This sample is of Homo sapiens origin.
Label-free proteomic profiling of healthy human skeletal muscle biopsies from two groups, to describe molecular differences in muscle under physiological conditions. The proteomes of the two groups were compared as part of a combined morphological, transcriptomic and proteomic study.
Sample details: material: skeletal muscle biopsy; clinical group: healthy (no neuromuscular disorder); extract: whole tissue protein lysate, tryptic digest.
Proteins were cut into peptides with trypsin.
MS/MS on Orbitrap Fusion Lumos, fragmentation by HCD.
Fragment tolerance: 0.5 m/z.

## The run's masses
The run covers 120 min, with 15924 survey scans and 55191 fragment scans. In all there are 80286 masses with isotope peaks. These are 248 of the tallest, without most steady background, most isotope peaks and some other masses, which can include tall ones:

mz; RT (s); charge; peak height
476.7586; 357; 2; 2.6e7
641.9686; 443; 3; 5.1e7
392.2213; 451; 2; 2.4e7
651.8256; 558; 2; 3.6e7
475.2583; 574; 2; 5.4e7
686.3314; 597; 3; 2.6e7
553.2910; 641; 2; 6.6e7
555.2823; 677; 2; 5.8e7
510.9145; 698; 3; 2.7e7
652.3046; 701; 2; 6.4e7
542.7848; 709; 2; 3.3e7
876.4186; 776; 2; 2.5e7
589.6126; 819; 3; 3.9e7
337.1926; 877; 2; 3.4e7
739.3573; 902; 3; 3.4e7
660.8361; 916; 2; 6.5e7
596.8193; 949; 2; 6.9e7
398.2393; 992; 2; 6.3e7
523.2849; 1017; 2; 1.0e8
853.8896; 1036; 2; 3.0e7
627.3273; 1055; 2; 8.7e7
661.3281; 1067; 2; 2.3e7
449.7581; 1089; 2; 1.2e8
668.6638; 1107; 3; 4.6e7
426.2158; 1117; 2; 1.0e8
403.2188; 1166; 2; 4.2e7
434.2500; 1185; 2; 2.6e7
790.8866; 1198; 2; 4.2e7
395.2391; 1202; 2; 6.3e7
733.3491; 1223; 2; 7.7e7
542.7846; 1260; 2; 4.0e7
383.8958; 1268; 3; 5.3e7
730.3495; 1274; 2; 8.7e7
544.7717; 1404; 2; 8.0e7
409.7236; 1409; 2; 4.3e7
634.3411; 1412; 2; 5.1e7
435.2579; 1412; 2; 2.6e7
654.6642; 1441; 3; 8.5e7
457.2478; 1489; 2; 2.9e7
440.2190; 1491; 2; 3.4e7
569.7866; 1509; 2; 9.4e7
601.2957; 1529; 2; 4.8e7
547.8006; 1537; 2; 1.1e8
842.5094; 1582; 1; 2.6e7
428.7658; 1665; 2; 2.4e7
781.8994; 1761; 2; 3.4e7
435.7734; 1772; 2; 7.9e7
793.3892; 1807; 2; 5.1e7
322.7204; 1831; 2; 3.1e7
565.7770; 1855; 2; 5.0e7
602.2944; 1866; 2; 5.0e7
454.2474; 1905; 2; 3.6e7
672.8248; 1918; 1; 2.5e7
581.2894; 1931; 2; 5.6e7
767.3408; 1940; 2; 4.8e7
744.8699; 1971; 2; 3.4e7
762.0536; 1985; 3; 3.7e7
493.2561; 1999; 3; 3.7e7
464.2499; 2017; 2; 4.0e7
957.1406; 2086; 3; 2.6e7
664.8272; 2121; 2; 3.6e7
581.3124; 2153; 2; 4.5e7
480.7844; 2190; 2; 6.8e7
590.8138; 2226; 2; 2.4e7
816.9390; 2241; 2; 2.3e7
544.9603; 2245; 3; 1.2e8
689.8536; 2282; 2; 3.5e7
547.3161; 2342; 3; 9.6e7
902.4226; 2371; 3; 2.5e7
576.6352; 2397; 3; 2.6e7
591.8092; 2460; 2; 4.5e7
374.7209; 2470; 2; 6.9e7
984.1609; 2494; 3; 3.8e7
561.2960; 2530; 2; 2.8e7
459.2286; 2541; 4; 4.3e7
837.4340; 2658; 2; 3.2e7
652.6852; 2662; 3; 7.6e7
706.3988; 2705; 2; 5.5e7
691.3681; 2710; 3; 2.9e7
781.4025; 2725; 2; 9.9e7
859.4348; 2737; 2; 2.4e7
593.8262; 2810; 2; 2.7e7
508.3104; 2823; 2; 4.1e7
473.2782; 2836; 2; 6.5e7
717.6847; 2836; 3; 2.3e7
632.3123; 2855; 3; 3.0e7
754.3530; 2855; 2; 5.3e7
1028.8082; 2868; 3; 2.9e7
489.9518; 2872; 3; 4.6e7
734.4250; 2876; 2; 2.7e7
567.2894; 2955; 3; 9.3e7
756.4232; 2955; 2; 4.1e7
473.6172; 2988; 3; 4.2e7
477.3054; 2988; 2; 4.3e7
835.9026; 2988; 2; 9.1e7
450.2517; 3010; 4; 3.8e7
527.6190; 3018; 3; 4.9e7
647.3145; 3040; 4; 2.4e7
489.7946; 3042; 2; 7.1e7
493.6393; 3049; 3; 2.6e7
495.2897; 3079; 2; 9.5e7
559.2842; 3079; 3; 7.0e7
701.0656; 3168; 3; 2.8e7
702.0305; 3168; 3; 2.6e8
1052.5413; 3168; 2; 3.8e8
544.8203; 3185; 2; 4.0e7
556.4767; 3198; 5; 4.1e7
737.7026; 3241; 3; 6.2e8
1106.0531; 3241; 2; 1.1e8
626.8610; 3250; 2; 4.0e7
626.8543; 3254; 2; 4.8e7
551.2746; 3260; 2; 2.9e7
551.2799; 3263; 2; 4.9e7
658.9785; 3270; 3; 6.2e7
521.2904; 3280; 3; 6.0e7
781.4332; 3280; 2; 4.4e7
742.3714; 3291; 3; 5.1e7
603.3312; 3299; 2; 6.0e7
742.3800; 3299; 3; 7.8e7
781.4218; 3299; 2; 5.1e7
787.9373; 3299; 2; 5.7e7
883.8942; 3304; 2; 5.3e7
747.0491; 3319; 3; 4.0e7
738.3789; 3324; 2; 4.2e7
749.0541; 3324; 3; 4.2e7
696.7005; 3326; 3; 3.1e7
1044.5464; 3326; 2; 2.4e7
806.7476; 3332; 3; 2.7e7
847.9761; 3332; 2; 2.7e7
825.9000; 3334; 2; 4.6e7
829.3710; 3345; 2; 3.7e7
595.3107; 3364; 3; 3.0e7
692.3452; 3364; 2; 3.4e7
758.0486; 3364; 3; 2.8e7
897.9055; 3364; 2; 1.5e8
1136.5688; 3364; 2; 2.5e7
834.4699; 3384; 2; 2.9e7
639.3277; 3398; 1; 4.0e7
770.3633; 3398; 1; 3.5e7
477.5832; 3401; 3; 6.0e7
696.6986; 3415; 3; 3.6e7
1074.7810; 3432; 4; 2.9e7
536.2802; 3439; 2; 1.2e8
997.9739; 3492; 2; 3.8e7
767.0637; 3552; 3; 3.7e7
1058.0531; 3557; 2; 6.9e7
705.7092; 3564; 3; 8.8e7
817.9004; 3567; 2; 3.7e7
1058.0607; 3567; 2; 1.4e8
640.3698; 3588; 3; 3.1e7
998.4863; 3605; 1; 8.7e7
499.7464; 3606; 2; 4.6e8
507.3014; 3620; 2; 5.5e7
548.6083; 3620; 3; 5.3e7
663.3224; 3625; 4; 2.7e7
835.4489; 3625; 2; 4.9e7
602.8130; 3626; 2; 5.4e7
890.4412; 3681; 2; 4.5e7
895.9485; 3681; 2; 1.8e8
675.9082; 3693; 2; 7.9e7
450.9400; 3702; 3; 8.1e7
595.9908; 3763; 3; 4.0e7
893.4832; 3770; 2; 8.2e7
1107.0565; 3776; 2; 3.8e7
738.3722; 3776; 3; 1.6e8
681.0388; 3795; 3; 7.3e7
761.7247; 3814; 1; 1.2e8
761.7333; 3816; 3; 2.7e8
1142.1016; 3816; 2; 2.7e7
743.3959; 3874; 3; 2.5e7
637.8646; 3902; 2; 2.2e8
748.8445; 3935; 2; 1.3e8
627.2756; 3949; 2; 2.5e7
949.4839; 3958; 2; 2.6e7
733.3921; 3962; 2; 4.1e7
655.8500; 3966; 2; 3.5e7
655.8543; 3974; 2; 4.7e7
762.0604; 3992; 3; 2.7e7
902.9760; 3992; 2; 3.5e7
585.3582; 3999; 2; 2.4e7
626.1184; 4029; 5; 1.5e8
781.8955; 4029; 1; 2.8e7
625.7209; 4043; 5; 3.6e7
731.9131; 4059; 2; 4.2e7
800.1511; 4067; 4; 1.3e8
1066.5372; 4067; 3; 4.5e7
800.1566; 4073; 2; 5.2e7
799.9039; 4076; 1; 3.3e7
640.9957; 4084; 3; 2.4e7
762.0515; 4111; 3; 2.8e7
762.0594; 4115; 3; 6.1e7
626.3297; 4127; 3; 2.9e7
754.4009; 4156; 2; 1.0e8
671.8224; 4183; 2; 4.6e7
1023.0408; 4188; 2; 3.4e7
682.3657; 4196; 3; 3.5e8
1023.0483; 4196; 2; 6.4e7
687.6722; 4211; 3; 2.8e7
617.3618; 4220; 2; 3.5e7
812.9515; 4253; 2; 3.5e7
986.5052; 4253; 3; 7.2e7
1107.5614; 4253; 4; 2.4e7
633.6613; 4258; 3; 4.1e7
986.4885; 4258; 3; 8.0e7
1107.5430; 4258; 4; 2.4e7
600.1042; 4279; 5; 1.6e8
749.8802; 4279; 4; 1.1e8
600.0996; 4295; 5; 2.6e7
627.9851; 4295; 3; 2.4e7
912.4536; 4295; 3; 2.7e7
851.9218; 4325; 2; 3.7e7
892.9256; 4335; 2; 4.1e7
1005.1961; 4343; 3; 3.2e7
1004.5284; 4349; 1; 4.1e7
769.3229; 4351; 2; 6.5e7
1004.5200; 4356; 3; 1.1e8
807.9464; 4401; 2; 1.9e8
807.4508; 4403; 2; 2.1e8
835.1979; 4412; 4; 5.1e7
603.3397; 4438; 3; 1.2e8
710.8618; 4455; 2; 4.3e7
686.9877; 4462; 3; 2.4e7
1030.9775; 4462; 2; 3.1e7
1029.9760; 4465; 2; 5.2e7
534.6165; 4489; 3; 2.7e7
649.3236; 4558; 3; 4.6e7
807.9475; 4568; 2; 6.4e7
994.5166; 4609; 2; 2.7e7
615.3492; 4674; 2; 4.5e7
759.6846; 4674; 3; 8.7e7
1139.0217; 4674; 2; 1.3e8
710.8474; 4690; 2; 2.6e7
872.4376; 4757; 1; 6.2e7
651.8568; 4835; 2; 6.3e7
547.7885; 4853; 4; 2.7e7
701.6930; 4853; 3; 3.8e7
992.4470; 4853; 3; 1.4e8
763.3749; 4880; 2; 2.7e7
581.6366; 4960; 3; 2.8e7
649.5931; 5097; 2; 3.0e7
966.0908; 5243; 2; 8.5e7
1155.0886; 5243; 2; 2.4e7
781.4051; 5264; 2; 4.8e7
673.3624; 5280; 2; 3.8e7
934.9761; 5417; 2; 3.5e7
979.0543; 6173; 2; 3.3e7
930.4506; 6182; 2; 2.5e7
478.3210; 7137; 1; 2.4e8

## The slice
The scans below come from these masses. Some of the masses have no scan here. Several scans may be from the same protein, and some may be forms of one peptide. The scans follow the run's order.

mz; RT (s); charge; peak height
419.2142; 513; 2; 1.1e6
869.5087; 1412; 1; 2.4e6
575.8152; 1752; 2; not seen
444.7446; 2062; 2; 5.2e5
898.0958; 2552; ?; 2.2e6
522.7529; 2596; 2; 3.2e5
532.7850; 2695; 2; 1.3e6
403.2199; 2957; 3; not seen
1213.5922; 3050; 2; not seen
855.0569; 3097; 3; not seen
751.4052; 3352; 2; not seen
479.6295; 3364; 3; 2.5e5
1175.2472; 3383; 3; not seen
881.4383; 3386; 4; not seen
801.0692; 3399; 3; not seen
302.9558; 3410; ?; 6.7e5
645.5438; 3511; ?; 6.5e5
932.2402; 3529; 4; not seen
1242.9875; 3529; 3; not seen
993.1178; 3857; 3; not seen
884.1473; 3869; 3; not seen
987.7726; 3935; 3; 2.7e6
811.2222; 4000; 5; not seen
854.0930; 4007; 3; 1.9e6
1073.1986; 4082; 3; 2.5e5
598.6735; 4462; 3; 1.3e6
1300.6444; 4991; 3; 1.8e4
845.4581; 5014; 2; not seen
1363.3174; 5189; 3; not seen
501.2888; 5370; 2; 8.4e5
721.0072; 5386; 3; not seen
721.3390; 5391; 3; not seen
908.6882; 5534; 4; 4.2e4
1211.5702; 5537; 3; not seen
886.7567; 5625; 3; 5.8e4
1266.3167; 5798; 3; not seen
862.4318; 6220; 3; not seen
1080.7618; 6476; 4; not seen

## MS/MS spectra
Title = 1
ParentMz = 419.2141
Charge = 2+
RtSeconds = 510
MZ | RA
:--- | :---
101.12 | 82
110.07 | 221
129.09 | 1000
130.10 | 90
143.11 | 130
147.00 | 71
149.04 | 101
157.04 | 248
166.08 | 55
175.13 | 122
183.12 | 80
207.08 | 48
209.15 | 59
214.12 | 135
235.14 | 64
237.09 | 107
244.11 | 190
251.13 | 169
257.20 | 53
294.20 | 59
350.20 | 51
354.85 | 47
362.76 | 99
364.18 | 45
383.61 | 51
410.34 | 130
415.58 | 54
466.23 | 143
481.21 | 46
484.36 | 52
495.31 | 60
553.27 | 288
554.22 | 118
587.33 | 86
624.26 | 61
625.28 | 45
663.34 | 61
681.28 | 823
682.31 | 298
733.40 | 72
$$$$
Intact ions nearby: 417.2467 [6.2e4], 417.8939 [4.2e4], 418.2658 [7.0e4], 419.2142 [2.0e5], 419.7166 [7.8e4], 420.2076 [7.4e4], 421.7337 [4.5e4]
Marked peaks:
y(1)	175.13
y(4)	466.23
y(5)	553.27
y(6)	624.26
y(7)	681.28
b(2)	157.04
b(3)	214.12
a(2)	129.09
a(4)	257.20
precursor-H2O++	410.34
y(5) 13C	554.22
y(7) 13C	682.31
Candidates, best first:
  GVGASGSFR, probability 0.99
From: Histone H1.0 (H1-0, P07305)

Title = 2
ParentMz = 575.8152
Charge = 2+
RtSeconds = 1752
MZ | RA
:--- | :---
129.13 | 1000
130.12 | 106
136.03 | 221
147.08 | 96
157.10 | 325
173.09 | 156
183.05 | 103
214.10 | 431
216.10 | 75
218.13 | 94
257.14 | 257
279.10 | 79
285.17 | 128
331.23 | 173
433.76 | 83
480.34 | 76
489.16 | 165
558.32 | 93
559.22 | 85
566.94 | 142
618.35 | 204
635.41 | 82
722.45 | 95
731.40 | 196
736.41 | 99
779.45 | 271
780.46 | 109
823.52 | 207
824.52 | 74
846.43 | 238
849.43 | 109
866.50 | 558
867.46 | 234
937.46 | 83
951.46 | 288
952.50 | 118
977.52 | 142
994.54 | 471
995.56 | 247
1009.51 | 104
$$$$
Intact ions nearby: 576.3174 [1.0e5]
Compared with scan 1, this peptide measures about 313.20 Da heavier. Recurring here: scan 1's b(2) and b(3). Moved by the same mass: that scan's y(4) to 779.45 (y(7) here), y(5) to 866.50 (y(8) here), y(6) to 937.46 (y(9) here), y(7) to 994.54 (y(10) here).
Marked peaks:
y(1)	147.08
y(2)	218.13
y(3)	331.23
y(5)	635.41
y(6)	722.45
y(7)	779.45
y(8)	866.50
y(8)++	433.76
y(9)	937.46
y(10)	994.54
b(2)	157.10
b(3)	214.10
b(4)	285.17
y(5)-NH3	618.35
y(8)-NH3	849.43
y(10)-NH3	977.52
a(2)	129.13
a(4)	257.14
precursor-H2O++	566.94
y(7) 13C	780.46
y(8) 13C	867.46
y(10) 13C	995.56
Candidates, best first:
  GVGASGSFR(cit)LAK, probability 0.90
From: Histone H1.0 (H1-0, P07305)

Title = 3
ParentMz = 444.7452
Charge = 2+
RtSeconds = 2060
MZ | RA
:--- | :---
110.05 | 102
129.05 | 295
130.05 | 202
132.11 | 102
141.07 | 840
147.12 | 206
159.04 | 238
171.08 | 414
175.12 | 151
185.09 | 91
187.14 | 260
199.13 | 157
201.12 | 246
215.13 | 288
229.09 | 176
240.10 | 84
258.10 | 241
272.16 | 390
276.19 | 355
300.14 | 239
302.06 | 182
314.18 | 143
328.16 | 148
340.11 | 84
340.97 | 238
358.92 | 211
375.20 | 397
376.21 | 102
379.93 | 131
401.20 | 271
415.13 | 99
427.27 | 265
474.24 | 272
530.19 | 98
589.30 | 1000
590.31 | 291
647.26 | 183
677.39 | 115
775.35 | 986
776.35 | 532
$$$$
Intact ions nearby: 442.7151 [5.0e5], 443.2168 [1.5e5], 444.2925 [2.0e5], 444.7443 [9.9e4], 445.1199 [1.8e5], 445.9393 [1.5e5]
Marked peaks:
y(1)	147.12
y(2)	276.19
y(3)	375.20
y(4)	474.24
y(5)	589.30
y(6)	775.35
b(2)	300.14
b(3)	415.13
y(1)-H2O	129.05
y(2)-H2O	258.10
a(2)	272.16
Imm-W	159.04
y(3) 13C	376.21
y(5) 13C	590.31
y(6) 13C	776.35
Candidates, best first:
  IWDVVEK, probability 0.95
From: Complement C3 (C3, P01024)

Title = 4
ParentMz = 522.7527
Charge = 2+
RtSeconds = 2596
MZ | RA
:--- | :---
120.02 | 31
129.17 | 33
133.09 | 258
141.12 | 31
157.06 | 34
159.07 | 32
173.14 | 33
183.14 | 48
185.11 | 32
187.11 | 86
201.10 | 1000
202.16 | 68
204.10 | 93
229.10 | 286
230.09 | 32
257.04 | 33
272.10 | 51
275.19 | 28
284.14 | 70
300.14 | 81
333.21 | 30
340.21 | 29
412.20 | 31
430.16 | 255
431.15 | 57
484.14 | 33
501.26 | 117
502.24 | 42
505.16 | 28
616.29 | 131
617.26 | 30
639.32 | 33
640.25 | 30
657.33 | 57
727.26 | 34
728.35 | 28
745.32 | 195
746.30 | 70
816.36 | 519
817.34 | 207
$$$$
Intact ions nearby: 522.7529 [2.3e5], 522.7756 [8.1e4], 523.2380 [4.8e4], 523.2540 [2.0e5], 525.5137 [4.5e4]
Marked peaks:
y(2)	333.21
y(3)	430.16
y(4)	501.26
y(5)	616.29
y(6)	745.32
y(7)	816.36
b(2)	229.10
b(3)	300.14
y(1)-H2O	129.17
y(6)-H2O	727.26
a(2)	201.10
a(3)	272.10
Imm-W	159.07
y(3) 13C	431.15
y(4) 13C	502.24
y(5) 13C	617.26
y(6) 13C	746.30
y(7) 13C	817.34
Candidates, best first:
  DLAEDAPWK, probability 0.99
From: Filamin-C (FLNC, Q14315) (or a close relative)

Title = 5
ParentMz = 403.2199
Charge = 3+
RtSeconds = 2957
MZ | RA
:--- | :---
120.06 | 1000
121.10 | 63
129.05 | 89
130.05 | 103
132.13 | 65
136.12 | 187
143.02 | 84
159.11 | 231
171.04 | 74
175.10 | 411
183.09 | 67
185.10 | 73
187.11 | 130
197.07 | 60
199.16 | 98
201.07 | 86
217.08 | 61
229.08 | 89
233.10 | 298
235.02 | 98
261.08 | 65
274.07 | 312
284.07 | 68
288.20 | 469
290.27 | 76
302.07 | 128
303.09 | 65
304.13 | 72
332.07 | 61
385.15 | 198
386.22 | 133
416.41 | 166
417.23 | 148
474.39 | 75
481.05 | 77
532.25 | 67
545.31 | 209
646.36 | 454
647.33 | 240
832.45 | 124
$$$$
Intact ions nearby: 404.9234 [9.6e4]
Marked peaks:
y(1)	175.10
y(3)	416.41
y(4)	545.31
y(5)	646.36
y(6)	832.45
y(7)++	474.39
b(2)	261.08
b(5)++	332.07
a(2)	233.10
Imm-F	120.06
Imm-W	159.11
y(5) 13C	647.33
Candidates, best first:
  FLDWTELKR, probability 0.98
From: Supervillin (SVIL, O95425)

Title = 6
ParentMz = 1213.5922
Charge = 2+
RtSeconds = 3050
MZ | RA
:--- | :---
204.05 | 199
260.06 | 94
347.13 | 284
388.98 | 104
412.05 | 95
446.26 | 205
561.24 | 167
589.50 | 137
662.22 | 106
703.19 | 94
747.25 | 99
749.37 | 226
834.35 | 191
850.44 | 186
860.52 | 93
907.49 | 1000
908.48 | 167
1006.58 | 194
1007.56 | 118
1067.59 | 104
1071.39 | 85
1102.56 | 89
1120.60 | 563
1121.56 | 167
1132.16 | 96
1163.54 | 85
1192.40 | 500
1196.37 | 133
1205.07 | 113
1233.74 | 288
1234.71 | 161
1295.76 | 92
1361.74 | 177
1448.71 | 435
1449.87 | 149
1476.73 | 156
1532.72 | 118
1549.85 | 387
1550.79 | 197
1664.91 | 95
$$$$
Marked peaks:
y(3)	347.13
y(4)	446.26
y(7)	749.37
y(8)	850.44
y(9)	907.49
y(10)	1006.58
y(11)	1120.60
y(12)	1233.74
y(13)	1361.74
y(14)	1448.71
y(15)	1549.85
y(11)-H2O	1102.56
y(15)-NH3	1532.72
y(5) or a(6)	561.24
y(9) 13C	908.48
y(10) 13C	1007.56
y(11) 13C	1121.56
y(12) 13C	1234.71
y(14) 13C	1449.87
y(15) 13C	1550.79
Candidates, best first:
  ITGDDSMR(cit)TSQLNVGTSTDVSLK, probability 0.90
From: Filamin-C (FLNC, Q14315)

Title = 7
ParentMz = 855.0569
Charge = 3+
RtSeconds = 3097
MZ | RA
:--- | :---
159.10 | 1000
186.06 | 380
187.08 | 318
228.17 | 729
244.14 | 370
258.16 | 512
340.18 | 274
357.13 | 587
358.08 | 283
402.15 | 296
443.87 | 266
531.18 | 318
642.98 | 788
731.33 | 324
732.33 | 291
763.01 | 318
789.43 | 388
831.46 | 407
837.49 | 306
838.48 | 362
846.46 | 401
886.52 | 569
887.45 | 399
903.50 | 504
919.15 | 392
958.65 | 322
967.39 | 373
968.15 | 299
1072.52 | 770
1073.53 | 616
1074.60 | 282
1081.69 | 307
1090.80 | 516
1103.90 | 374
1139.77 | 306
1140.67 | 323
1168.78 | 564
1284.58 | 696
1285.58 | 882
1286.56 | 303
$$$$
Marked peaks:
y(7)	789.43
y(8)	886.52
y(8)++	443.87
y(9)	1072.52
y(11)	1284.58
y(11)++	642.98
y(14)++	838.48
y(16)++	967.39
y(18)++	1103.90
b(2)	228.17
b(3)	357.13
b(3)-NH3	340.18
Imm-W	159.10
y(9) 13C	1073.53
Candidates, best first:
  LNEC(cam)LQEVYEPDWPGRDEANK picked at isotope +1, probability 0.50
  LNEC(cam)LQEVYEPDWPGRDEAN(deam)K, probability 0.15
  LNEC(cam)LQ(deam)EVYEPDWPGRDEANK, probability 0.10
From: Myc box-dependent-interacting protein 1 (BIN1, O00499), if the peptide is right

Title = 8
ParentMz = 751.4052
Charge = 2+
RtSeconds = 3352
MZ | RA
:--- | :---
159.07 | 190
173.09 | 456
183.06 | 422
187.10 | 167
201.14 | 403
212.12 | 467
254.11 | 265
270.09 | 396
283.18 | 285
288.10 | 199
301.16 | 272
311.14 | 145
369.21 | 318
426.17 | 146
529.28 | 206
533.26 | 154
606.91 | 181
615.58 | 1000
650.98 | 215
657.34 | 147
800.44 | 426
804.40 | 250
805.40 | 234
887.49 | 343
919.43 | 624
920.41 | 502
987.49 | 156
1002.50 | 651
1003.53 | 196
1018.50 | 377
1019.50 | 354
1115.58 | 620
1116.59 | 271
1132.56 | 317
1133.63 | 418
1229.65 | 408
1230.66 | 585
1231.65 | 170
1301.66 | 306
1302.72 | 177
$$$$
Marked peaks:
y(5)	533.26
y(8)	800.44
y(9)	887.49
y(10)	1002.50
y(11)	1115.58
y(13)	1301.66
b(2)	201.14
b(3)	288.10
b(2)-H2O	183.06
b(3)-H2O	270.09
b(4)-H2O	369.21
a(2)	173.09
y(10) 13C	1003.53
y(11) 13C	1116.59
y(13) 13C	1302.72
Candidates, best first:
  SISVIDSPGILSGEK, probability 0.90
From: EH domain-containing protein 4 (EHD4, Q9H223)

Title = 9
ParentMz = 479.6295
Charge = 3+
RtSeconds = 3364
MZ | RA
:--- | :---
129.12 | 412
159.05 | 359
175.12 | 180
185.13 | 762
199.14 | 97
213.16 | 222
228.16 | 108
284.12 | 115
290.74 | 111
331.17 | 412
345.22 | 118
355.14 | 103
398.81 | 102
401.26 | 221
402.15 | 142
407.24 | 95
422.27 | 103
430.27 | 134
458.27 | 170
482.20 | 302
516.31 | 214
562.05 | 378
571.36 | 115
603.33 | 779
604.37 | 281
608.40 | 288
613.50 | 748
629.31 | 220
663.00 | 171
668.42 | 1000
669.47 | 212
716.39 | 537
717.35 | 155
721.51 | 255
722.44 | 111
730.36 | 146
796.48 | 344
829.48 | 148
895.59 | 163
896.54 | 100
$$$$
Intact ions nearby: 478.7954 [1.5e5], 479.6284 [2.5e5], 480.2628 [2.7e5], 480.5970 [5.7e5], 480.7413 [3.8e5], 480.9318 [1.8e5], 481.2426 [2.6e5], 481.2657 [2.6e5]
Marked peaks:
y(1)	175.12
y(3)	401.26
y(4)	516.31
y(5)	603.33
y(6)	716.39
y(7)	829.48
y(10)++	562.05
b(6)	608.40
b(7)	721.51
a(2)	159.05
y(5) 13C	604.37
y(6) 13C	717.35
b(7) 13C	722.44
Candidates, best first:
  VSKPPVIISDLIR, probability 0.90
From: Nitric oxide synthase 1 (NOS1, P29475)

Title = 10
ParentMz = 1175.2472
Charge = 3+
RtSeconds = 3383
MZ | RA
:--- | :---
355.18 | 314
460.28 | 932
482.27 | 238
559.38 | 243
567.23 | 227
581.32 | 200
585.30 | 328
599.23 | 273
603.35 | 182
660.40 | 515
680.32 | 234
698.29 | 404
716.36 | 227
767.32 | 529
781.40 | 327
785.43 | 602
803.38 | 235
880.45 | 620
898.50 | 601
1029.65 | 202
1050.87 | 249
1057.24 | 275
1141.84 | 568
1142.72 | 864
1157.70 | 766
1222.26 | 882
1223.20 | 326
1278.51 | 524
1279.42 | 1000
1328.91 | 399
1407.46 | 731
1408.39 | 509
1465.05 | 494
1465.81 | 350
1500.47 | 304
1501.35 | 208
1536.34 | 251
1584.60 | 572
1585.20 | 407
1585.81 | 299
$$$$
Marked peaks:
y(14)++	785.43
y(20)++	1141.84
y(21)++	1222.26
y(22)++	1278.51
y(25)++	1407.46
y(26)++	1465.05
y(27)++	1500.47
y(29)++	1584.60
y(29)-H2O+++ or y(29)-NH3+++	1050.87
Candidates, best first:
  VAGEPAADGTVLC(cam)PC(cam)C(cam)QAPTRPQALSTN(deam)LQLAR, probability 0.25
  VAGEPAADGTVLC(cam)PC(cam)C(cam)QAPTRPQALSTNLQ(deam)LAR, probability 0.20
  VAGEPAADGTVLC(cam)PC(cam)C(cam)QAPTRPQ(deam)ALSTNLQLAR, probability 0.20
  VAGEPAADGTVLC(cam)PC(cam)C(cam)Q(deam)APTRPQALSTNLQLAR, probability 0.10
The doubt is over which residue is modified.
From: Tripartite motif-containing protein 72 (TRIM72, Q6ZMU5), if the peptide is right

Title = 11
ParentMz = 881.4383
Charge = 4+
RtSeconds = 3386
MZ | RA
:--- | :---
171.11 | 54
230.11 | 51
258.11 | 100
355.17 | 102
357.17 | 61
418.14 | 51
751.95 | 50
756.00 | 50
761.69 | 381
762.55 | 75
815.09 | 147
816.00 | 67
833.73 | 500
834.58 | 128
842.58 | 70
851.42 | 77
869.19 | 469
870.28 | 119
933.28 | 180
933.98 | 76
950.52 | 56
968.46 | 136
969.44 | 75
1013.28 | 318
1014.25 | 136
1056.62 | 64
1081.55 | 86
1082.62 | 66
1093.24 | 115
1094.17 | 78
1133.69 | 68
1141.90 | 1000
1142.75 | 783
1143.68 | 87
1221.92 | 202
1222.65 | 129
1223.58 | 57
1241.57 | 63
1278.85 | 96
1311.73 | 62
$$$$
Marked peaks:
y(12)	1311.73
y(15)++	833.73
y(17)++	933.28
y(18)++	1013.28
y(19)++	1093.24
y(20)+++	761.69
y(21)++	1221.92
b(2)	171.11
b(4)	357.17
b(11)	968.46
b(12)	1081.55
b(13)	1241.57
b(10)-H2O	851.42
b(11)-H2O	950.52
y(21)+++ or y(7)	815.09
y(16)++ or b(10)	869.19
y(20)++ or y(32)+++	1141.90
b(11) 13C	969.44
b(12) 13C	1082.62
Candidates, best first:
  VAGEPAADGTVLC(cam)PC(cam)C(cam)QAPTRPQALSTNLQLAR, probability 0.90
From: Tripartite motif-containing protein 72 (TRIM72, Q6ZMU5)

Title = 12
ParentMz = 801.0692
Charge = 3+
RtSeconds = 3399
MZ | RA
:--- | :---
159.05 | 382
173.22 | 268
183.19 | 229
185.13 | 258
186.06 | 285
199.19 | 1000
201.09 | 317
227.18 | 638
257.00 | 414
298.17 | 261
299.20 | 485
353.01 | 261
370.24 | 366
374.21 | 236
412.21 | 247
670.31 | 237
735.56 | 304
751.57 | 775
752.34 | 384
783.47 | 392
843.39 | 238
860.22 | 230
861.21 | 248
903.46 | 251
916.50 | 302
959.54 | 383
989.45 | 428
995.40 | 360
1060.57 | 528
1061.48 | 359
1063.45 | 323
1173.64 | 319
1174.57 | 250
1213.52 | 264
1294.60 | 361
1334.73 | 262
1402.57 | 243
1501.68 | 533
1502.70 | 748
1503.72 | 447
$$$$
Marked peaks:
y(3)	374.21
y(8)	989.45
y(9)	1060.57
y(10)	1173.64
y(13)	1501.68
y(13)++	751.57
y(17)++	959.54
y(18)++	995.40
b(2)	227.18
b(3)	298.17
b(6)++	299.20
y(7)-NH3	843.39
a(2)	199.19
y(9) 13C	1061.48
y(10) 13C	1174.57
Candidates, best first:
  IIAN(deam)ALSSEPAC(cam)LAEIEEDKAR, probability 0.40
From: DNA-dependent protein kinase catalytic subunit (PRKDC, P78527), if the peptide is right

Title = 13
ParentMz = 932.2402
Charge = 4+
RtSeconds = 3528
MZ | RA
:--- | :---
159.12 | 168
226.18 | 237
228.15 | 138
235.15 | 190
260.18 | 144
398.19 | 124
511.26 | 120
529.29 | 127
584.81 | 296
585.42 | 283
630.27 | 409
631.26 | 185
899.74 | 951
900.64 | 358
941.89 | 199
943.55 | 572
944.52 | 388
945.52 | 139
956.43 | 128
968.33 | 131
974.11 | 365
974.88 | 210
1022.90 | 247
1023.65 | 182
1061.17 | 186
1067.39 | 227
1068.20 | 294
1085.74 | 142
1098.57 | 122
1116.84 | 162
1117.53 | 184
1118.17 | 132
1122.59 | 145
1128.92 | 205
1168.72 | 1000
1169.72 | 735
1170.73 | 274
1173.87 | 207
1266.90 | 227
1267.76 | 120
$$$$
Marked peaks:
y(2)	260.18
y(9)	943.55
y(11)	1168.72
y(11)++	584.81
y(18)++	899.74
y(23)++	1128.92
y(28)+++	941.89
y(29)+++	974.11
y(30)+++	1022.90
y(32)+++	1098.57
b(2)	159.12
b(3)-H2O	228.15
b(6)-H2O	529.29
y(9) 13C	944.52
y(11) 13C	1169.72
Candidates, best first:
  GTSSTLLFPHSTQLSGSNLPSSTAADPKPGLTSEVLK, probability 0.90
From: Muscular LMNA-interacting protein (MLIP, Q5VWP3)

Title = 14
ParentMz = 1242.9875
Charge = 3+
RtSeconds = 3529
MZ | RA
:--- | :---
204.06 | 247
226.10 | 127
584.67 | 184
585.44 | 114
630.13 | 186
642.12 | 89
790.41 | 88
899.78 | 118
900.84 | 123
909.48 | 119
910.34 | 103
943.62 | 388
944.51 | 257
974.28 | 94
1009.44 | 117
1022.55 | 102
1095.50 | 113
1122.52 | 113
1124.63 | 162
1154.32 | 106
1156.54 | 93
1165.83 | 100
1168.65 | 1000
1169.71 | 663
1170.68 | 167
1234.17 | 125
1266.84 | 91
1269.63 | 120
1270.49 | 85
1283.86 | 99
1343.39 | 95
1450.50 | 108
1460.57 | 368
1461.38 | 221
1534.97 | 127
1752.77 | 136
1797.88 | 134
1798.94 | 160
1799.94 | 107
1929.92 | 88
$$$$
Marked peaks:
y(9)	943.62
y(11)	1168.65
y(11)++	584.67
y(12)	1283.86
y(18)	1797.88
y(27)++	1343.39
y(29)++	1460.57
b(35)+++	1156.54
y(24)+++ or b(8)-NH3	790.41
y(18)++ or b(18)-H2O++	899.78
y(9) 13C	944.51
y(11) 13C	1169.71
y(18) 13C	1798.94
Candidates, best first:
  GTSSTLLFPHSTQLSGSNLPSSTAADPKPGLTSEVLK picked at isotope +1, probability 0.50
  GTSSTLLFPHSTQLSGSN(deam)LPSSTAADPKPGLTSEVLK, probability 0.10
The extra dalton could be deamidation or an isotope peak.
From: Muscular LMNA-interacting protein (MLIP, Q5VWP3), if the peptide is right

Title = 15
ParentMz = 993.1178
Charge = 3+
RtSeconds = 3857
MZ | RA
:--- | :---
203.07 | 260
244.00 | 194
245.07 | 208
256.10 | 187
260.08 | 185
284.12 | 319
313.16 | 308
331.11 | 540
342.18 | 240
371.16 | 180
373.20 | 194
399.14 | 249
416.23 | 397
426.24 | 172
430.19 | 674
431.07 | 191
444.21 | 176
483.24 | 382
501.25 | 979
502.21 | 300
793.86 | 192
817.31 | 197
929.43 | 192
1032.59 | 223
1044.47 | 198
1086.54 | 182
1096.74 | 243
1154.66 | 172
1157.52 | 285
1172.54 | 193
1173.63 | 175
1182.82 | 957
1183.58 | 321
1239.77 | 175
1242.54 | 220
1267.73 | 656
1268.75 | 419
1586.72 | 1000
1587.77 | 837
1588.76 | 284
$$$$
Marked peaks:
y(3)	430.19
y(6)++	373.20
y(8)	929.43
y(9)	1044.47
y(10)	1172.54
y(14)	1586.72
y(14)++	793.86
y(19)++	1096.74
y(21)++	1182.82
y(23)++	1267.73
b(2)	203.07
b(4)	331.11
b(5)	444.21
b(3)-H2O	256.10
b(4)-H2O	313.16
b(5)-H2O	426.24
b(13)-H2O	1242.54
a(5)	416.23
y(4)-H2O or b(6)-H2O	483.24
y(4) or b(6)	501.25
y(3) 13C	431.07
y(10) 13C	1173.63
y(14) 13C	1587.77
Candidates, best first:
  SDAGLGLGDETDEMPSTEKDLAEDAPWK, probability 0.90
From: Filamin-C (FLNC, Q14315)

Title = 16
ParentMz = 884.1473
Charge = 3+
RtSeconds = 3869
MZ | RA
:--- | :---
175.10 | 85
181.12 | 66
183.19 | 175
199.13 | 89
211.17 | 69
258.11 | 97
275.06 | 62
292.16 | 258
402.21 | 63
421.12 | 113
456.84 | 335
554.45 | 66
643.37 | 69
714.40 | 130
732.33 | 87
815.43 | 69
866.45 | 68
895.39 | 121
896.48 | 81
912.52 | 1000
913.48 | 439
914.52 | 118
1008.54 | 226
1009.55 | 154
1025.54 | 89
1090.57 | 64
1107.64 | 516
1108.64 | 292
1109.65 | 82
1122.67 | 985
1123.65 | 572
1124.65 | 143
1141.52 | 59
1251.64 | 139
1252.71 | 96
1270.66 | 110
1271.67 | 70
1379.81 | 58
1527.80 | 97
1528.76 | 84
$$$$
Marked peaks:
y(1)	175.10
y(3)	402.21
y(4)++	258.11
y(5)	643.37
y(6)	714.40
y(7)	815.43
y(8)	912.52
y(8)++	456.84
y(9)	1025.54
y(10)	1122.67
y(11)	1251.64
y(12)	1379.81
b(6)	732.33
b(7)	895.39
b(8)	1008.54
b(9)	1107.64
b(9)++	554.45
b(10)	1270.66
b(12)	1527.80
b(9)-NH3	1090.57
b(7) 13C	896.48
y(8) 13C	913.48
b(8) 13C	1009.55
b(9) 13C	1108.64
y(10) 13C	1123.65
y(11) 13C	1252.71
b(10) 13C	1271.67
b(12) 13C	1528.76
Candidates, best first:
  KLAQQYYLVYQEPIPTAQLVQR picked at isotope +1, probability 0.40
  KLAQ(deam)QYYLVYQEPIPTAQLVQR, probability 0.15
  KLAQQ(deam)YYLVYQEPIPTAQLVQR, probability 0.15
  KLAQQYYLVYQ(deam)EPIPTAQLVQR, probability 0.15
From: Proteasome subunit alpha type-2 (PSMA2, P25787)

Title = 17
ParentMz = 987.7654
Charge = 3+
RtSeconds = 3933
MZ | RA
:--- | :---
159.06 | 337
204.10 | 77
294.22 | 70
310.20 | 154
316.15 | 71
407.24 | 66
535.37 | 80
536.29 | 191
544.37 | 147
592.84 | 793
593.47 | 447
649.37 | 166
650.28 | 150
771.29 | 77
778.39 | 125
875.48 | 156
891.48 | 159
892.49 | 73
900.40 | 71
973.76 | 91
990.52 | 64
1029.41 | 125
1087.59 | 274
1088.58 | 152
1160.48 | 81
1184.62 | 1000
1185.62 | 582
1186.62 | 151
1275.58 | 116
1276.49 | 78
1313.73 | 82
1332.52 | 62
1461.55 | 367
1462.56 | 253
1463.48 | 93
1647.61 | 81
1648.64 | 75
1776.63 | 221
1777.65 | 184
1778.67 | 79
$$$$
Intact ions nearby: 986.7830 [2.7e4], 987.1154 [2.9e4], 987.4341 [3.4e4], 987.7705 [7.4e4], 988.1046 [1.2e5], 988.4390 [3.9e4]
Marked peaks:
y(2)	310.20
y(4)	536.29
y(5)	650.28
y(6)	778.39
y(7)	891.48
y(8)	990.52
y(9)	1087.59
y(9)++	544.37
y(10)	1184.62
y(10)++	592.84
y(11)	1313.73
b(6)	771.29
b(7)	900.40
b(8)	1029.41
b(9)	1160.48
b(10)	1275.58
b(11)	1332.52
b(12)	1461.55
b(13)	1647.61
b(14)	1776.63
Imm-W	159.06
y(7) 13C	892.49
y(9) 13C	1088.58
y(10) 13C	1185.62
b(10) 13C	1276.49
b(12) 13C	1462.56
b(13) 13C	1648.64
b(14) 13C	1777.65
Candidates, best first:
  KPEDWDEEMDGEWEPPVIQNPEYK picked at isotope +1, probability 0.80
From: Calreticulin (CALR, P27797), if the peptide is right

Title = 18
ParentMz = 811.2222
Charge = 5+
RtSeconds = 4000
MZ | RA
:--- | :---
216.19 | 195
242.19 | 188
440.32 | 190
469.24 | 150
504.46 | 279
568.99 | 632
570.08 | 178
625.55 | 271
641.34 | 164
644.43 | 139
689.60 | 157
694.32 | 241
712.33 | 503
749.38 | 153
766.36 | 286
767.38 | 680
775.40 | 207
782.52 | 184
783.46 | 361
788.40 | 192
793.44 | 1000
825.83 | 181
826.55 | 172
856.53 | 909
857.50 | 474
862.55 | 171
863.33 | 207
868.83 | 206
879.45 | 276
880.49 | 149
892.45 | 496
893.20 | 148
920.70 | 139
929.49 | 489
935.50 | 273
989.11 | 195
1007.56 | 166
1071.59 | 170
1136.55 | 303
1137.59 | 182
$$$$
Marked peaks:
y(6)	644.43
y(8)	856.53
y(10)	1071.59
y(17)++	920.70
y(18)++	989.11
y(23)+++	868.83
y(24)+++	892.45
y(25)+++	935.50
b(2)	242.19
b(6)	766.36
b(7)	879.45
b(7)++	440.32
b(8)	1007.56
b(8)++	504.46
b(9)	1136.55
b(9)++	568.99
b(10)++	625.55
b(11)++	689.60
b(6)-NH3	749.38
y(8) 13C	857.50
b(7) 13C	880.49
b(9) 13C	1137.59
Candidates, best first:
  KLHEEEIQELQAQIQEQ(deam)HVQIDVDVSKPDLTAALR, probability 0.20
  KLHEEEIQELQAQIQ(deam)EQHVQIDVDVSKPDLTAALR, probability 0.20
  KLHEEEIQELQAQIQEQHVQIDVDVSKPDLTAALR picked at isotope +1, probability 0.15
  KLHEEEIQELQAQ(deam)IQEQHVQIDVDVSKPDLTAALR, probability 0.15
From: Vimentin (VIM, P08670), if the peptide is right

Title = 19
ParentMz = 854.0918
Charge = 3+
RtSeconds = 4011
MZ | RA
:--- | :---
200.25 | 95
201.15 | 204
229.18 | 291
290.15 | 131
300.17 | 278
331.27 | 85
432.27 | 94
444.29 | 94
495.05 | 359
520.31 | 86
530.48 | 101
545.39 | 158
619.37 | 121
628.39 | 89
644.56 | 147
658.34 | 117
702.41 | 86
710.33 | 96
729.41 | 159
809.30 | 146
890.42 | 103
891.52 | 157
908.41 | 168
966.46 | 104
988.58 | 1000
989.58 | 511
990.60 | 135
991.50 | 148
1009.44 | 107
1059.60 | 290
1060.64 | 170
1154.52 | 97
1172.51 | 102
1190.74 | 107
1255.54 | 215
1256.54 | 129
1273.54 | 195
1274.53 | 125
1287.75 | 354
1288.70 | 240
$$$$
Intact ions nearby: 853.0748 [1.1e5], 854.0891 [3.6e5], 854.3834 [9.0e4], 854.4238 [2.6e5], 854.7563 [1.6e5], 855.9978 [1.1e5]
Marked peaks:
y(3)	331.27
y(4)	444.29
y(8)	891.52
y(9)	988.58
y(9)++	495.05
y(10)	1059.60
y(10)++	530.48
y(11)	1190.74
y(12)	1287.75
y(12)++	644.56
b(2)	290.15
b(6)	710.33
b(7)	809.30
b(8)	908.41
b(9)	1009.44
b(10)	1172.51
b(11)	1273.54
y(6)-H2O	702.41
b(8)-H2O	890.42
b(9)-H2O	991.50
b(10)-H2O	1154.52
b(11)-H2O	1255.54
b(11)-H2O++	628.39
y(9) 13C	989.58
y(10) 13C	1060.64
b(11)-H2O 13C	1256.54
b(11) 13C	1274.53
y(12) 13C	1288.70
Candidates, best first:
  EC(cam)PEGHVVTYTPMAPGNYLIAIK, probability 0.99
From: Filamin-C (FLNC, Q14315)

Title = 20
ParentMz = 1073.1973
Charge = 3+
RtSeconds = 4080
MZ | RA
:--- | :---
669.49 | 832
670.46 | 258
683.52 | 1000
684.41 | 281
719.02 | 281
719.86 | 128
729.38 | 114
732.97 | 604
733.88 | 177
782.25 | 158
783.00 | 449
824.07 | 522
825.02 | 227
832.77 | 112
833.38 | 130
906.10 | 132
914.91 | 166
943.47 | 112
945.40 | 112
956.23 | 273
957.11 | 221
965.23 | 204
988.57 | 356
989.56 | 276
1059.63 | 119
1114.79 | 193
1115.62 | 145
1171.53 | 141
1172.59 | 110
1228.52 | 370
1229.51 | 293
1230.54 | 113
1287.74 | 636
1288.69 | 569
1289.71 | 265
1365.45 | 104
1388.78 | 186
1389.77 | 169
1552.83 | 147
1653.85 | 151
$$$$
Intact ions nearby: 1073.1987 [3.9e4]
Relative to scan 19, this peptide measures about 657.32 Da heavier. Recurring here: scan 19's y(9), y(10) and y(12).
Marked peaks:
y(9)	988.57
y(10)	1059.63
y(12)	1287.74
y(13)	1388.78
y(9) 13C	989.56
y(12) 13C	1288.69
y(13) 13C	1389.77
Candidates, best first:
  VQLDCRECPEGHVVTYTPMAPGNYLIAIK, probability 0.90
From: Filamin-C (FLNC, Q14315)

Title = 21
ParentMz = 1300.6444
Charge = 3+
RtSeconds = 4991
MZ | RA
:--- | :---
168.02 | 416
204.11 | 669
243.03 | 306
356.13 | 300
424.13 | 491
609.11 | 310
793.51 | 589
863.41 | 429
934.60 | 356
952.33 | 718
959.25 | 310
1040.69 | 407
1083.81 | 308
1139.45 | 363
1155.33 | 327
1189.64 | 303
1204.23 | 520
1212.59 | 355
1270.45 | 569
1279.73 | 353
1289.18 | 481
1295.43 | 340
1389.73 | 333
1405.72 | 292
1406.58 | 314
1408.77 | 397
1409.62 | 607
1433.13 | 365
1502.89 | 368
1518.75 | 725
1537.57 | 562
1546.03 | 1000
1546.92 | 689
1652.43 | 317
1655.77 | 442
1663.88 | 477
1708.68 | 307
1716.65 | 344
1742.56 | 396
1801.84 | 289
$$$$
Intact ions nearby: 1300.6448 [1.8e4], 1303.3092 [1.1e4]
Marked peaks:
y(10)	1189.64
y(12)	1405.72
y(13)	1518.75
y(14)	1655.77
y(23)++	1270.45
y(25)++	1409.62
y(27)++	1546.03
y(29)++	1652.43
y(30)++	1716.65
y(32)++	1801.84
b(4)	356.13
b(10)	1083.81
y(12) 13C	1406.58
Candidates, best first:
  QAVGIQNVSWNYDQSAVVATLHLSEATENNVAWQ(deam)R, probability 0.25
  QAVGIQNVSWNYDQSAVVATLHLSEATENN(deam)VAWQR, probability 0.20
  QAVGIQNVSWNYDQSAVVATLHLSEATEN(deam)NVAWQR, probability 0.20
The doubt is over which residue is modified.
From: Ubiquinone biosynthesis monooxygenase COQ6, mitochondrial (COQ6, Q9Y2Z9), if the peptide is right

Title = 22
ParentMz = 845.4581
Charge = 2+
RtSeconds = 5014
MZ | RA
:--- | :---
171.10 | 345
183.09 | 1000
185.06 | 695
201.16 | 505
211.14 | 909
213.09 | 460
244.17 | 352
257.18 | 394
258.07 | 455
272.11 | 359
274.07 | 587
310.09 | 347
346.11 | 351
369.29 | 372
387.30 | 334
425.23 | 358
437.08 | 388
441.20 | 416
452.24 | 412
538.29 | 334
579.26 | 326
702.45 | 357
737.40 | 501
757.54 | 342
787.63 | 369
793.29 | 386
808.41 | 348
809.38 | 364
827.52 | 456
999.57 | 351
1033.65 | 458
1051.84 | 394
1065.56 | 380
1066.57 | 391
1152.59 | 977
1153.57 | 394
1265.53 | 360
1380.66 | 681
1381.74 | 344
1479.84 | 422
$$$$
Marked peaks:
y(3)	387.30
y(7)	787.63
y(8)++	452.24
y(9)	1065.56
y(10)	1152.59
y(11)	1265.53
y(12)	1380.66
y(13)	1479.84
b(2)	211.14
b(3)	310.09
b(4)	425.23
b(5)	538.29
y(3)-H2O	369.29
a(2)	183.09
y(10) 13C	1153.57
y(12) 13C	1381.74
Candidates, best first:
  PLVDLSYDSALEVLR, probability 0.99
From: Nitric oxide synthase 1 (NOS1, P29475)

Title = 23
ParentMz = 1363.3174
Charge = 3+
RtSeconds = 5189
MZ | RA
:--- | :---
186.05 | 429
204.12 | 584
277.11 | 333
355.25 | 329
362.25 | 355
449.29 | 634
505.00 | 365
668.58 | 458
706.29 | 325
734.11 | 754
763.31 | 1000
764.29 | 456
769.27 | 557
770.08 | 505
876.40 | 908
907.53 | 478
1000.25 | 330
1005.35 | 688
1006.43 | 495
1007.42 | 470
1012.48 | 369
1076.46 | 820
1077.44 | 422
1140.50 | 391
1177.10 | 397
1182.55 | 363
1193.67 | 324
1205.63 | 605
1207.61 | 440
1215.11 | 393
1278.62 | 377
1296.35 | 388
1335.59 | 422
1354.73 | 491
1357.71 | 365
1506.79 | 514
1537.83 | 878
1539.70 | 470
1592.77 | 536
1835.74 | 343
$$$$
Marked peaks:
y(4)	362.25
y(5)	449.29
y(7)	706.29
y(8)	763.31
y(9)	876.40
y(10)	1005.35
y(11)	1076.46
y(12)	1205.63
y(15)	1592.77
b(3)	355.25
b(14)++	734.11
b(15)	1537.83
b(15)++	769.27
b(17)++	907.53
b(13)-H2O	1335.59
y(10) 13C	1006.43
y(11) 13C	1077.44
Candidates, best first:
  RPTPPASGNEMTNLAFELDPLELEEEEAELGEQSGSAK picked at isotope +2, probability 0.90
From: Isoform 2 of Voltage-dependent L-type calcium channel subunit beta-1 (CACNB1, Q02641-2)

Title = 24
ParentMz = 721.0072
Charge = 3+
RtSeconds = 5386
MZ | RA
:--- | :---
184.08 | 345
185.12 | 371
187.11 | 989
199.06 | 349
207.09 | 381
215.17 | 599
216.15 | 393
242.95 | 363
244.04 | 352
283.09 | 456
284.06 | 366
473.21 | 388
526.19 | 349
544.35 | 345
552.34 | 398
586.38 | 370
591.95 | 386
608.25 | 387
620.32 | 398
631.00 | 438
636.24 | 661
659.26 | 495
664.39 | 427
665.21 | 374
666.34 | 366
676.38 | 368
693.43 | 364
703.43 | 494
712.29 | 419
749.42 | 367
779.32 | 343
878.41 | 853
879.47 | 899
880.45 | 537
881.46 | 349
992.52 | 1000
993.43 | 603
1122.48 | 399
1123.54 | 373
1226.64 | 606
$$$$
Marked peaks:
y(5)	636.24
y(6)	749.42
y(7)	878.41
y(8)	992.52
y(10)	1226.64
b(2)	215.17
b(7)	659.26
a(2)	187.11
y(8) 13C	993.43
Candidates, best first:
  VDTDGNGYISFNELNDLFK, probability 0.90
From: Plastin-2 (LCP1, P13796)

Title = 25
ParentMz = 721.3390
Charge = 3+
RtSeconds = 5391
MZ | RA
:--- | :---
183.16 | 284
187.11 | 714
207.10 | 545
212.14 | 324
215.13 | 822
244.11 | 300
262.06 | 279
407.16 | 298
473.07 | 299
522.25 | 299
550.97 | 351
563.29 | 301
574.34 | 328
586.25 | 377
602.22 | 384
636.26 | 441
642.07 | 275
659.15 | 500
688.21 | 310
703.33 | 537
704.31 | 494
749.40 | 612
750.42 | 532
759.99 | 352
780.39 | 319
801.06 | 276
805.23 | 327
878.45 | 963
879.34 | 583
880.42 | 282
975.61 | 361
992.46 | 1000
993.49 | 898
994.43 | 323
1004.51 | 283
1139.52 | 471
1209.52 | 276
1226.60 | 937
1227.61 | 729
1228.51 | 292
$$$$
Marked peaks:
y(3)	407.16
y(4)	522.25
y(4)++	262.06
y(5)	636.26
y(6)	749.40
y(7)	878.45
y(8)	992.46
y(9)	1139.52
y(10)	1226.60
y(13)++	780.39
b(2)	215.13
b(6)	602.22
b(7)	659.15
y(10)-NH3	1209.52
a(2)	187.11
b(12)++ or b(7)-NH3	642.07
y(7) 13C	879.34
y(10) 13C	1227.61
Candidates, best first:
  VDTDGNGYISFNELNDLFK picked at isotope +1, probability 0.55
  VDTDGN(deam)GYISFNELNDLFK, probability 0.30
From: Plastin-2 (LCP1, P13796)

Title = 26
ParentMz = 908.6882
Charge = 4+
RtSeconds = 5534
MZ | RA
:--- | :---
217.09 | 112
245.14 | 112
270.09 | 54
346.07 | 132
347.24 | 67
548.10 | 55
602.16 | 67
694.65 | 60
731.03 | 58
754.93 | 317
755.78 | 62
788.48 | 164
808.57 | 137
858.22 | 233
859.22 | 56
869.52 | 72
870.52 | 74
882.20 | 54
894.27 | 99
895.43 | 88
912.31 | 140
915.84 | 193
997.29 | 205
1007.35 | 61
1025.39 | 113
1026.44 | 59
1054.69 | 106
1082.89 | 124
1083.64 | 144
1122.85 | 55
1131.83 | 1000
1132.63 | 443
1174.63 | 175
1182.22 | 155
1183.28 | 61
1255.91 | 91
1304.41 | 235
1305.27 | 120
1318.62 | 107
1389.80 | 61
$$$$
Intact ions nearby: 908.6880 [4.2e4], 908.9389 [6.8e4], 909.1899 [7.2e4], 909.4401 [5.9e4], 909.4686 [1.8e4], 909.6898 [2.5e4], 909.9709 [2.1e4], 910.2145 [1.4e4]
Marked peaks:
y(8)	870.52
y(10)	1083.64
y(15)++	808.57
y(16)++	858.22
y(17)++	915.84
y(18)++	997.29
y(19)++	1054.69
y(20)++	1082.89
y(21)++	1131.83
y(21)+++	754.93
y(22)++	1182.22
y(22)+++	788.48
y(23)++	1255.91
y(24)++	1304.41
b(8)	912.31
b(9)	1025.39
b(6)-H2O	602.16
b(8)-H2O	894.27
b(9)-H2O	1007.35
Candidates, best first:
  DGSC(cam)TVEYIPFTPGDYDVNITFGGRPIPGSPFR, probability 0.90
From: Filamin-C (FLNC, Q14315)

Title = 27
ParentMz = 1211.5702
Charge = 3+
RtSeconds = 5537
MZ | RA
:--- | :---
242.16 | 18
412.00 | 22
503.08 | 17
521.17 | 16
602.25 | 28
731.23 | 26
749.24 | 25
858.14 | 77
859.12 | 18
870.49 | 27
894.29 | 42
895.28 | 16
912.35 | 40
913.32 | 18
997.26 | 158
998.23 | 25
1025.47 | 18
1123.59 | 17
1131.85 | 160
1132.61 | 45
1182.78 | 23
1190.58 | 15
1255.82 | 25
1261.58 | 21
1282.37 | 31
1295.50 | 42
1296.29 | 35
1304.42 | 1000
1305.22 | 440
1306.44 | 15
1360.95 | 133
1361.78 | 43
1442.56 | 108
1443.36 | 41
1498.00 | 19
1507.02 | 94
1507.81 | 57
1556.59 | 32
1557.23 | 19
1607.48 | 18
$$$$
Relative to scan 26, this peptide measures about 0.97 Da heavier. Shared peaks include scan 26's b(8), b(9), y(8) and y(21)++.
Marked peaks:
y(8)	870.49
y(21)++	1131.85
y(22)++	1182.78
y(25)++	1360.95
y(26)++	1442.56
y(27)++	1507.02
y(28)++	1556.59
b(5)	521.17
b(7)	749.24
b(8)	912.35
b(9)	1025.47
b(6)-H2O	602.25
b(7)-H2O	731.23
b(8)-H2O	894.29
y(18)++ or a(9)	997.26
b(24)++ or y(24)++	1304.42
b(8)-H2O 13C	895.28
b(8) 13C	913.32
Candidates, best first:
  DGSC(cam)TVEYIPFTPGDYDVN(deam)ITFGGRPIPGSPFR, probability 0.65
From: Filamin-C (FLNC, Q14315), if the peptide is right

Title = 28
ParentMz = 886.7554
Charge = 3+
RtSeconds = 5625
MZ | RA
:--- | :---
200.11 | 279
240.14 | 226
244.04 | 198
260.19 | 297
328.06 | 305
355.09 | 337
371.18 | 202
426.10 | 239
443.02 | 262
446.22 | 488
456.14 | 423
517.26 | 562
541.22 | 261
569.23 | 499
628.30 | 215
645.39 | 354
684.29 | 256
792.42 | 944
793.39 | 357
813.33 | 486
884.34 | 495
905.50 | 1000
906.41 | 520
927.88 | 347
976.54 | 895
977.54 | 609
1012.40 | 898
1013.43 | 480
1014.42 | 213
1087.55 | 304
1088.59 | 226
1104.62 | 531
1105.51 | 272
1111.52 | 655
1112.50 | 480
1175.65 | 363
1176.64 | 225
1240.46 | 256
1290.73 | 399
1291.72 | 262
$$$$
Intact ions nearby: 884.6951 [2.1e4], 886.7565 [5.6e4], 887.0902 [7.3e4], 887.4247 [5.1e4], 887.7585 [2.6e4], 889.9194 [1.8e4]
Marked peaks:
y(2)	260.19
y(4)	446.22
y(5)	517.26
y(6)	645.39
y(7)	792.42
y(8)	905.50
y(9)	976.54
y(10)	1104.62
y(11)	1175.65
y(12)	1290.73
b(3)	328.06
b(4)++	200.11
b(5)	456.14
b(6)	569.23
b(7)	684.29
b(8)	813.33
b(9)	884.34
b(10)	1012.40
b(11)	1111.52
b(12)	1240.46
y(6)-NH3	628.30
y(10)-NH3	1087.55
a(6)	541.22
y(3)-H2O or a(4)	371.18
y(7) 13C	793.39
y(8) 13C	906.41
y(9) 13C	977.54
b(10) 13C	1013.43
y(10)-NH3 13C	1088.59
y(10) 13C	1105.51
b(11) 13C	1112.50
y(11) 13C	1176.64
y(12) 13C	1291.72
Candidates, best first:
  DPDAGIDEAQVEQDAQALFQAGELK, probability 0.99
From: Annexin A5 (ANXA5, P08758)

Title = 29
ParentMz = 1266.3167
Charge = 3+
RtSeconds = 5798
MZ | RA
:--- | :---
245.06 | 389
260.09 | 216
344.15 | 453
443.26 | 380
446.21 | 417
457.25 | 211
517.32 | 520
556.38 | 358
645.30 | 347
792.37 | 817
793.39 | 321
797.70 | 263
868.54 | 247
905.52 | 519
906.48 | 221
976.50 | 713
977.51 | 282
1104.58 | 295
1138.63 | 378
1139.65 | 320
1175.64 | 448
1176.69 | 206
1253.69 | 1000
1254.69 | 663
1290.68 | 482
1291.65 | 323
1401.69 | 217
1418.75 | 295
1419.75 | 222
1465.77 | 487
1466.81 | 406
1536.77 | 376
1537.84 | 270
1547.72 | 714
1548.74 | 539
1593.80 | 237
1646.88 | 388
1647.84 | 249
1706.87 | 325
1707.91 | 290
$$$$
Marked peaks:
y(2)	260.09
y(4)	446.21
y(5)	517.32
y(6)	645.30
y(7)	792.37
y(8)	905.52
y(9)	976.50
y(10)	1104.58
y(11)	1175.64
y(12)	1290.68
y(13)	1418.75
y(14)	1547.72
y(15)	1646.88
b(2)	245.06
b(3)	344.15
b(4)	443.26
b(5)	556.38
b(8)	868.54
b(10)	1138.63
b(13)	1465.77
b(14)	1536.77
b(15)	1593.80
b(15)++	797.70
b(16)	1706.87
b(11) or b(23)++	1253.69
y(13)-NH3 or b(26)-H2O++	1401.69
y(7) 13C	793.39
y(8) 13C	906.48
y(9) 13C	977.51
b(10) 13C	1139.65
y(11) 13C	1176.69
y(12) 13C	1291.65
y(13) 13C	1419.75
b(13) 13C	1466.81
b(14) 13C	1537.84
y(14) 13C	1548.74
y(15) 13C	1647.84
b(16) 13C	1707.91
Candidates, best first:
  MLVVLLQANRDPDAGIDEAQVEQDAQALFQAGELK picked at isotope +1, probability 0.70
  MLVVLLQANR(cit)DPDAGIDEAQVEQDAQALFQAGELK, probability 0.15
From: Annexin A5 (ANXA5, P08758)

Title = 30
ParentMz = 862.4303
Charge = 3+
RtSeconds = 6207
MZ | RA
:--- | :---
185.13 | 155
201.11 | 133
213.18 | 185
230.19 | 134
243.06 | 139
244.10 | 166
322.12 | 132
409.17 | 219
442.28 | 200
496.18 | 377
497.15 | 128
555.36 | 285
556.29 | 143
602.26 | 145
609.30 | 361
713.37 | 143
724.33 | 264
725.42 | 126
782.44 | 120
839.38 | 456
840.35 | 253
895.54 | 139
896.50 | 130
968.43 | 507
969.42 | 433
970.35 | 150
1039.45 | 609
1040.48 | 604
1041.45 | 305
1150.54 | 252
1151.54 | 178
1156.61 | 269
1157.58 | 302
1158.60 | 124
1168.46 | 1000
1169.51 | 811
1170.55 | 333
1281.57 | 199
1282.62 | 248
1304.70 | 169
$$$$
Marked peaks:
y(2)	322.12
y(3)	409.17
y(4)	496.18
y(5)	609.30
y(6)	724.33
y(7)	839.38
y(8)	968.43
y(9)	1039.45
y(10)	1168.46
y(11)	1281.57
b(2)	213.18
b(4)	442.28
b(5)	555.36
b(7)	713.37
b(11)	1156.61
y(10)-H2O	1150.54
b(8)-H2O	782.44
b(9)-H2O	895.54
a(2)	185.13
y(4) 13C	497.15
y(6) 13C	725.42
y(7) 13C	840.35
y(10)-H2O 13C	1151.54
y(10) 13C	1169.51
Candidates, best first:
  VLTQIGTSIQDFIEAEDDLSSFR picked at isotope +1, probability 0.85
From: Periostin (POSTN, Q15063)

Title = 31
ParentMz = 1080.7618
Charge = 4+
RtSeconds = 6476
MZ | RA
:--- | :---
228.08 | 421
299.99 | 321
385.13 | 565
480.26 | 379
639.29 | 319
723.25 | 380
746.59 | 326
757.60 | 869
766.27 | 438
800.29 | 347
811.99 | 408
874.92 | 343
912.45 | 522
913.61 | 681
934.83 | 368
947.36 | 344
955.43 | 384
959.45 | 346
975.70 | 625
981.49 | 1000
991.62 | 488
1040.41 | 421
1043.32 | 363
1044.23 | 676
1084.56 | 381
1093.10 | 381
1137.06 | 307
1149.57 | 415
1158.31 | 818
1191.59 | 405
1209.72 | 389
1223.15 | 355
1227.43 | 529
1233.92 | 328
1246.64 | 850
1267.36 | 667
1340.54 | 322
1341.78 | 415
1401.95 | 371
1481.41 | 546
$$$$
Marked peaks:
y(6)	800.29
y(7)	913.61
y(17)++	991.62
y(19)++	1084.56
y(20)++	1158.31
y(22)++	1267.36
y(26)++	1481.41
y(29)+++	1093.10
b(8)	912.45
b(9)	1043.32
Candidates, best first:
  HLLSSDQMMDSILADEAFFSVNSSSESLNHLLYDEFVK picked at isotope +1, probability 0.80
From: DNA-dependent protein kinase catalytic subunit (PRKDC, P78527), if the peptide is right

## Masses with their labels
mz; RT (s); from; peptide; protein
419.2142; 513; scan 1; GVGASGSFR; H1-0
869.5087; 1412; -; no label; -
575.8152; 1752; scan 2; GVGASGSFR(cit)LAK; H1-0
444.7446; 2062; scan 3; IWDVVEK; C3
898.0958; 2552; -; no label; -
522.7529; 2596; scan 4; DLAEDAPWK; FLNC (or a close relative)
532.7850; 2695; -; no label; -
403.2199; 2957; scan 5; FLDWTELKR; SVIL
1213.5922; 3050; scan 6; ITGDDSMR(cit)TSQLNVGTSTDVSLK; FLNC
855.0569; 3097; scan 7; LNEC(cam)LQEVYEPDWPGRDEANK picked at isotope +1 (uncertain); BIN1, if the peptide is right
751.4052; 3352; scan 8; SISVIDSPGILSGEK; EHD4
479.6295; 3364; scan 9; VSKPPVIISDLIR; NOS1
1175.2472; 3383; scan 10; VAGEPAADGTVLC(cam)PC(cam)C(cam)QAPTRPQALSTN(deam)LQLAR (only a guess); TRIM72, if the peptide is right
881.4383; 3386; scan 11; VAGEPAADGTVLC(cam)PC(cam)C(cam)QAPTRPQALSTNLQLAR; TRIM72
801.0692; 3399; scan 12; IIAN(deam)ALSSEPAC(cam)LAEIEEDKAR (only a guess); PRKDC, if the peptide is right
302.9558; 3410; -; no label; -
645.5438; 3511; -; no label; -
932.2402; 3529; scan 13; GTSSTLLFPHSTQLSGSNLPSSTAADPKPGLTSEVLK; MLIP
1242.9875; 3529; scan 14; GTSSTLLFPHSTQLSGSNLPSSTAADPKPGLTSEVLK picked at isotope +1 (only a guess); MLIP, if the peptide is right
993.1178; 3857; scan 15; SDAGLGLGDETDEMPSTEKDLAEDAPWK; FLNC
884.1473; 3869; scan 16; KLAQQYYLVYQEPIPTAQLVQR picked at isotope +1 (modification uncertain); PSMA2
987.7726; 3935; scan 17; KPEDWDEEMDGEWEPPVIQNPEYK picked at isotope +1 (uncertain); CALR, if the peptide is right
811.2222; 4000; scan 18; KLHEEEIQELQAQIQEQ(deam)HVQIDVDVSKPDLTAALR (only a guess); VIM, if the peptide is right
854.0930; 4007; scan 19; EC(cam)PEGHVVTYTPMAPGNYLIAIK; FLNC
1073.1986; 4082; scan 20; VQLDCRECPEGHVVTYTPMAPGNYLIAIK; FLNC
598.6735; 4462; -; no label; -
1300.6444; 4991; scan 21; QAVGIQNVSWNYDQSAVVATLHLSEATENNVAWQ(deam)R (only a guess); COQ6, if the peptide is right
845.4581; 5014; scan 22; PLVDLSYDSALEVLR; NOS1
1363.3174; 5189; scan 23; RPTPPASGNEMTNLAFELDPLELEEEEAELGEQSGSAK picked at isotope +2; CACNB1
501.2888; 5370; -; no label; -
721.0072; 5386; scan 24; VDTDGNGYISFNELNDLFK; LCP1
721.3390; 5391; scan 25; VDTDGNGYISFNELNDLFK picked at isotope +1 (modification uncertain); LCP1
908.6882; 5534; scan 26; DGSC(cam)TVEYIPFTPGDYDVNITFGGRPIPGSPFR; FLNC
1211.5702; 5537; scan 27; DGSC(cam)TVEYIPFTPGDYDVN(deam)ITFGGRPIPGSPFR (uncertain); FLNC, if the peptide is right
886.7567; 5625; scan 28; DPDAGIDEAQVEQDAQALFQAGELK; ANXA5
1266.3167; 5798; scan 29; MLVVLLQANRDPDAGIDEAQVEQDAQALFQAGELK picked at isotope +1 (modification uncertain); ANXA5
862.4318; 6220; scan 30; VLTQIGTSIQDFIEAEDDLSSFR picked at isotope +1; POSTN
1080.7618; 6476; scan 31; HLLSSDQMMDSILADEAFFSVNSSSESLNHLLYDEFVK picked at isotope +1 (uncertain); PRKDC, if the peptide is right

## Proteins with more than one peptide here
- Scans 1 and 2: 2 peptides of Histone H1.0 (H1-0, P07305). These scans cover residues 86-97 of its 194 residues.
- Scans 4, 6, 15, 19, 20 and 26: 6 peptides of Filamin-C (FLNC, Q14315). These scans cover residues 8-35, 1402-1434, 1946-1968 and 2548-2576 of its 2725 residues. 1 of the peptides could also come from a close relative. Scan 27 may belong here too.
- Scans 9 and 22: 2 peptides of Nitric oxide synthase 1 (NOS1, P29475). These scans cover residues 36-48 and 71-85 of its 1434 residues.
- Scans 28 and 29: 2 peptides of Annexin A5 (ANXA5, P08758). These scans cover residues 152-186 of its 320 residues.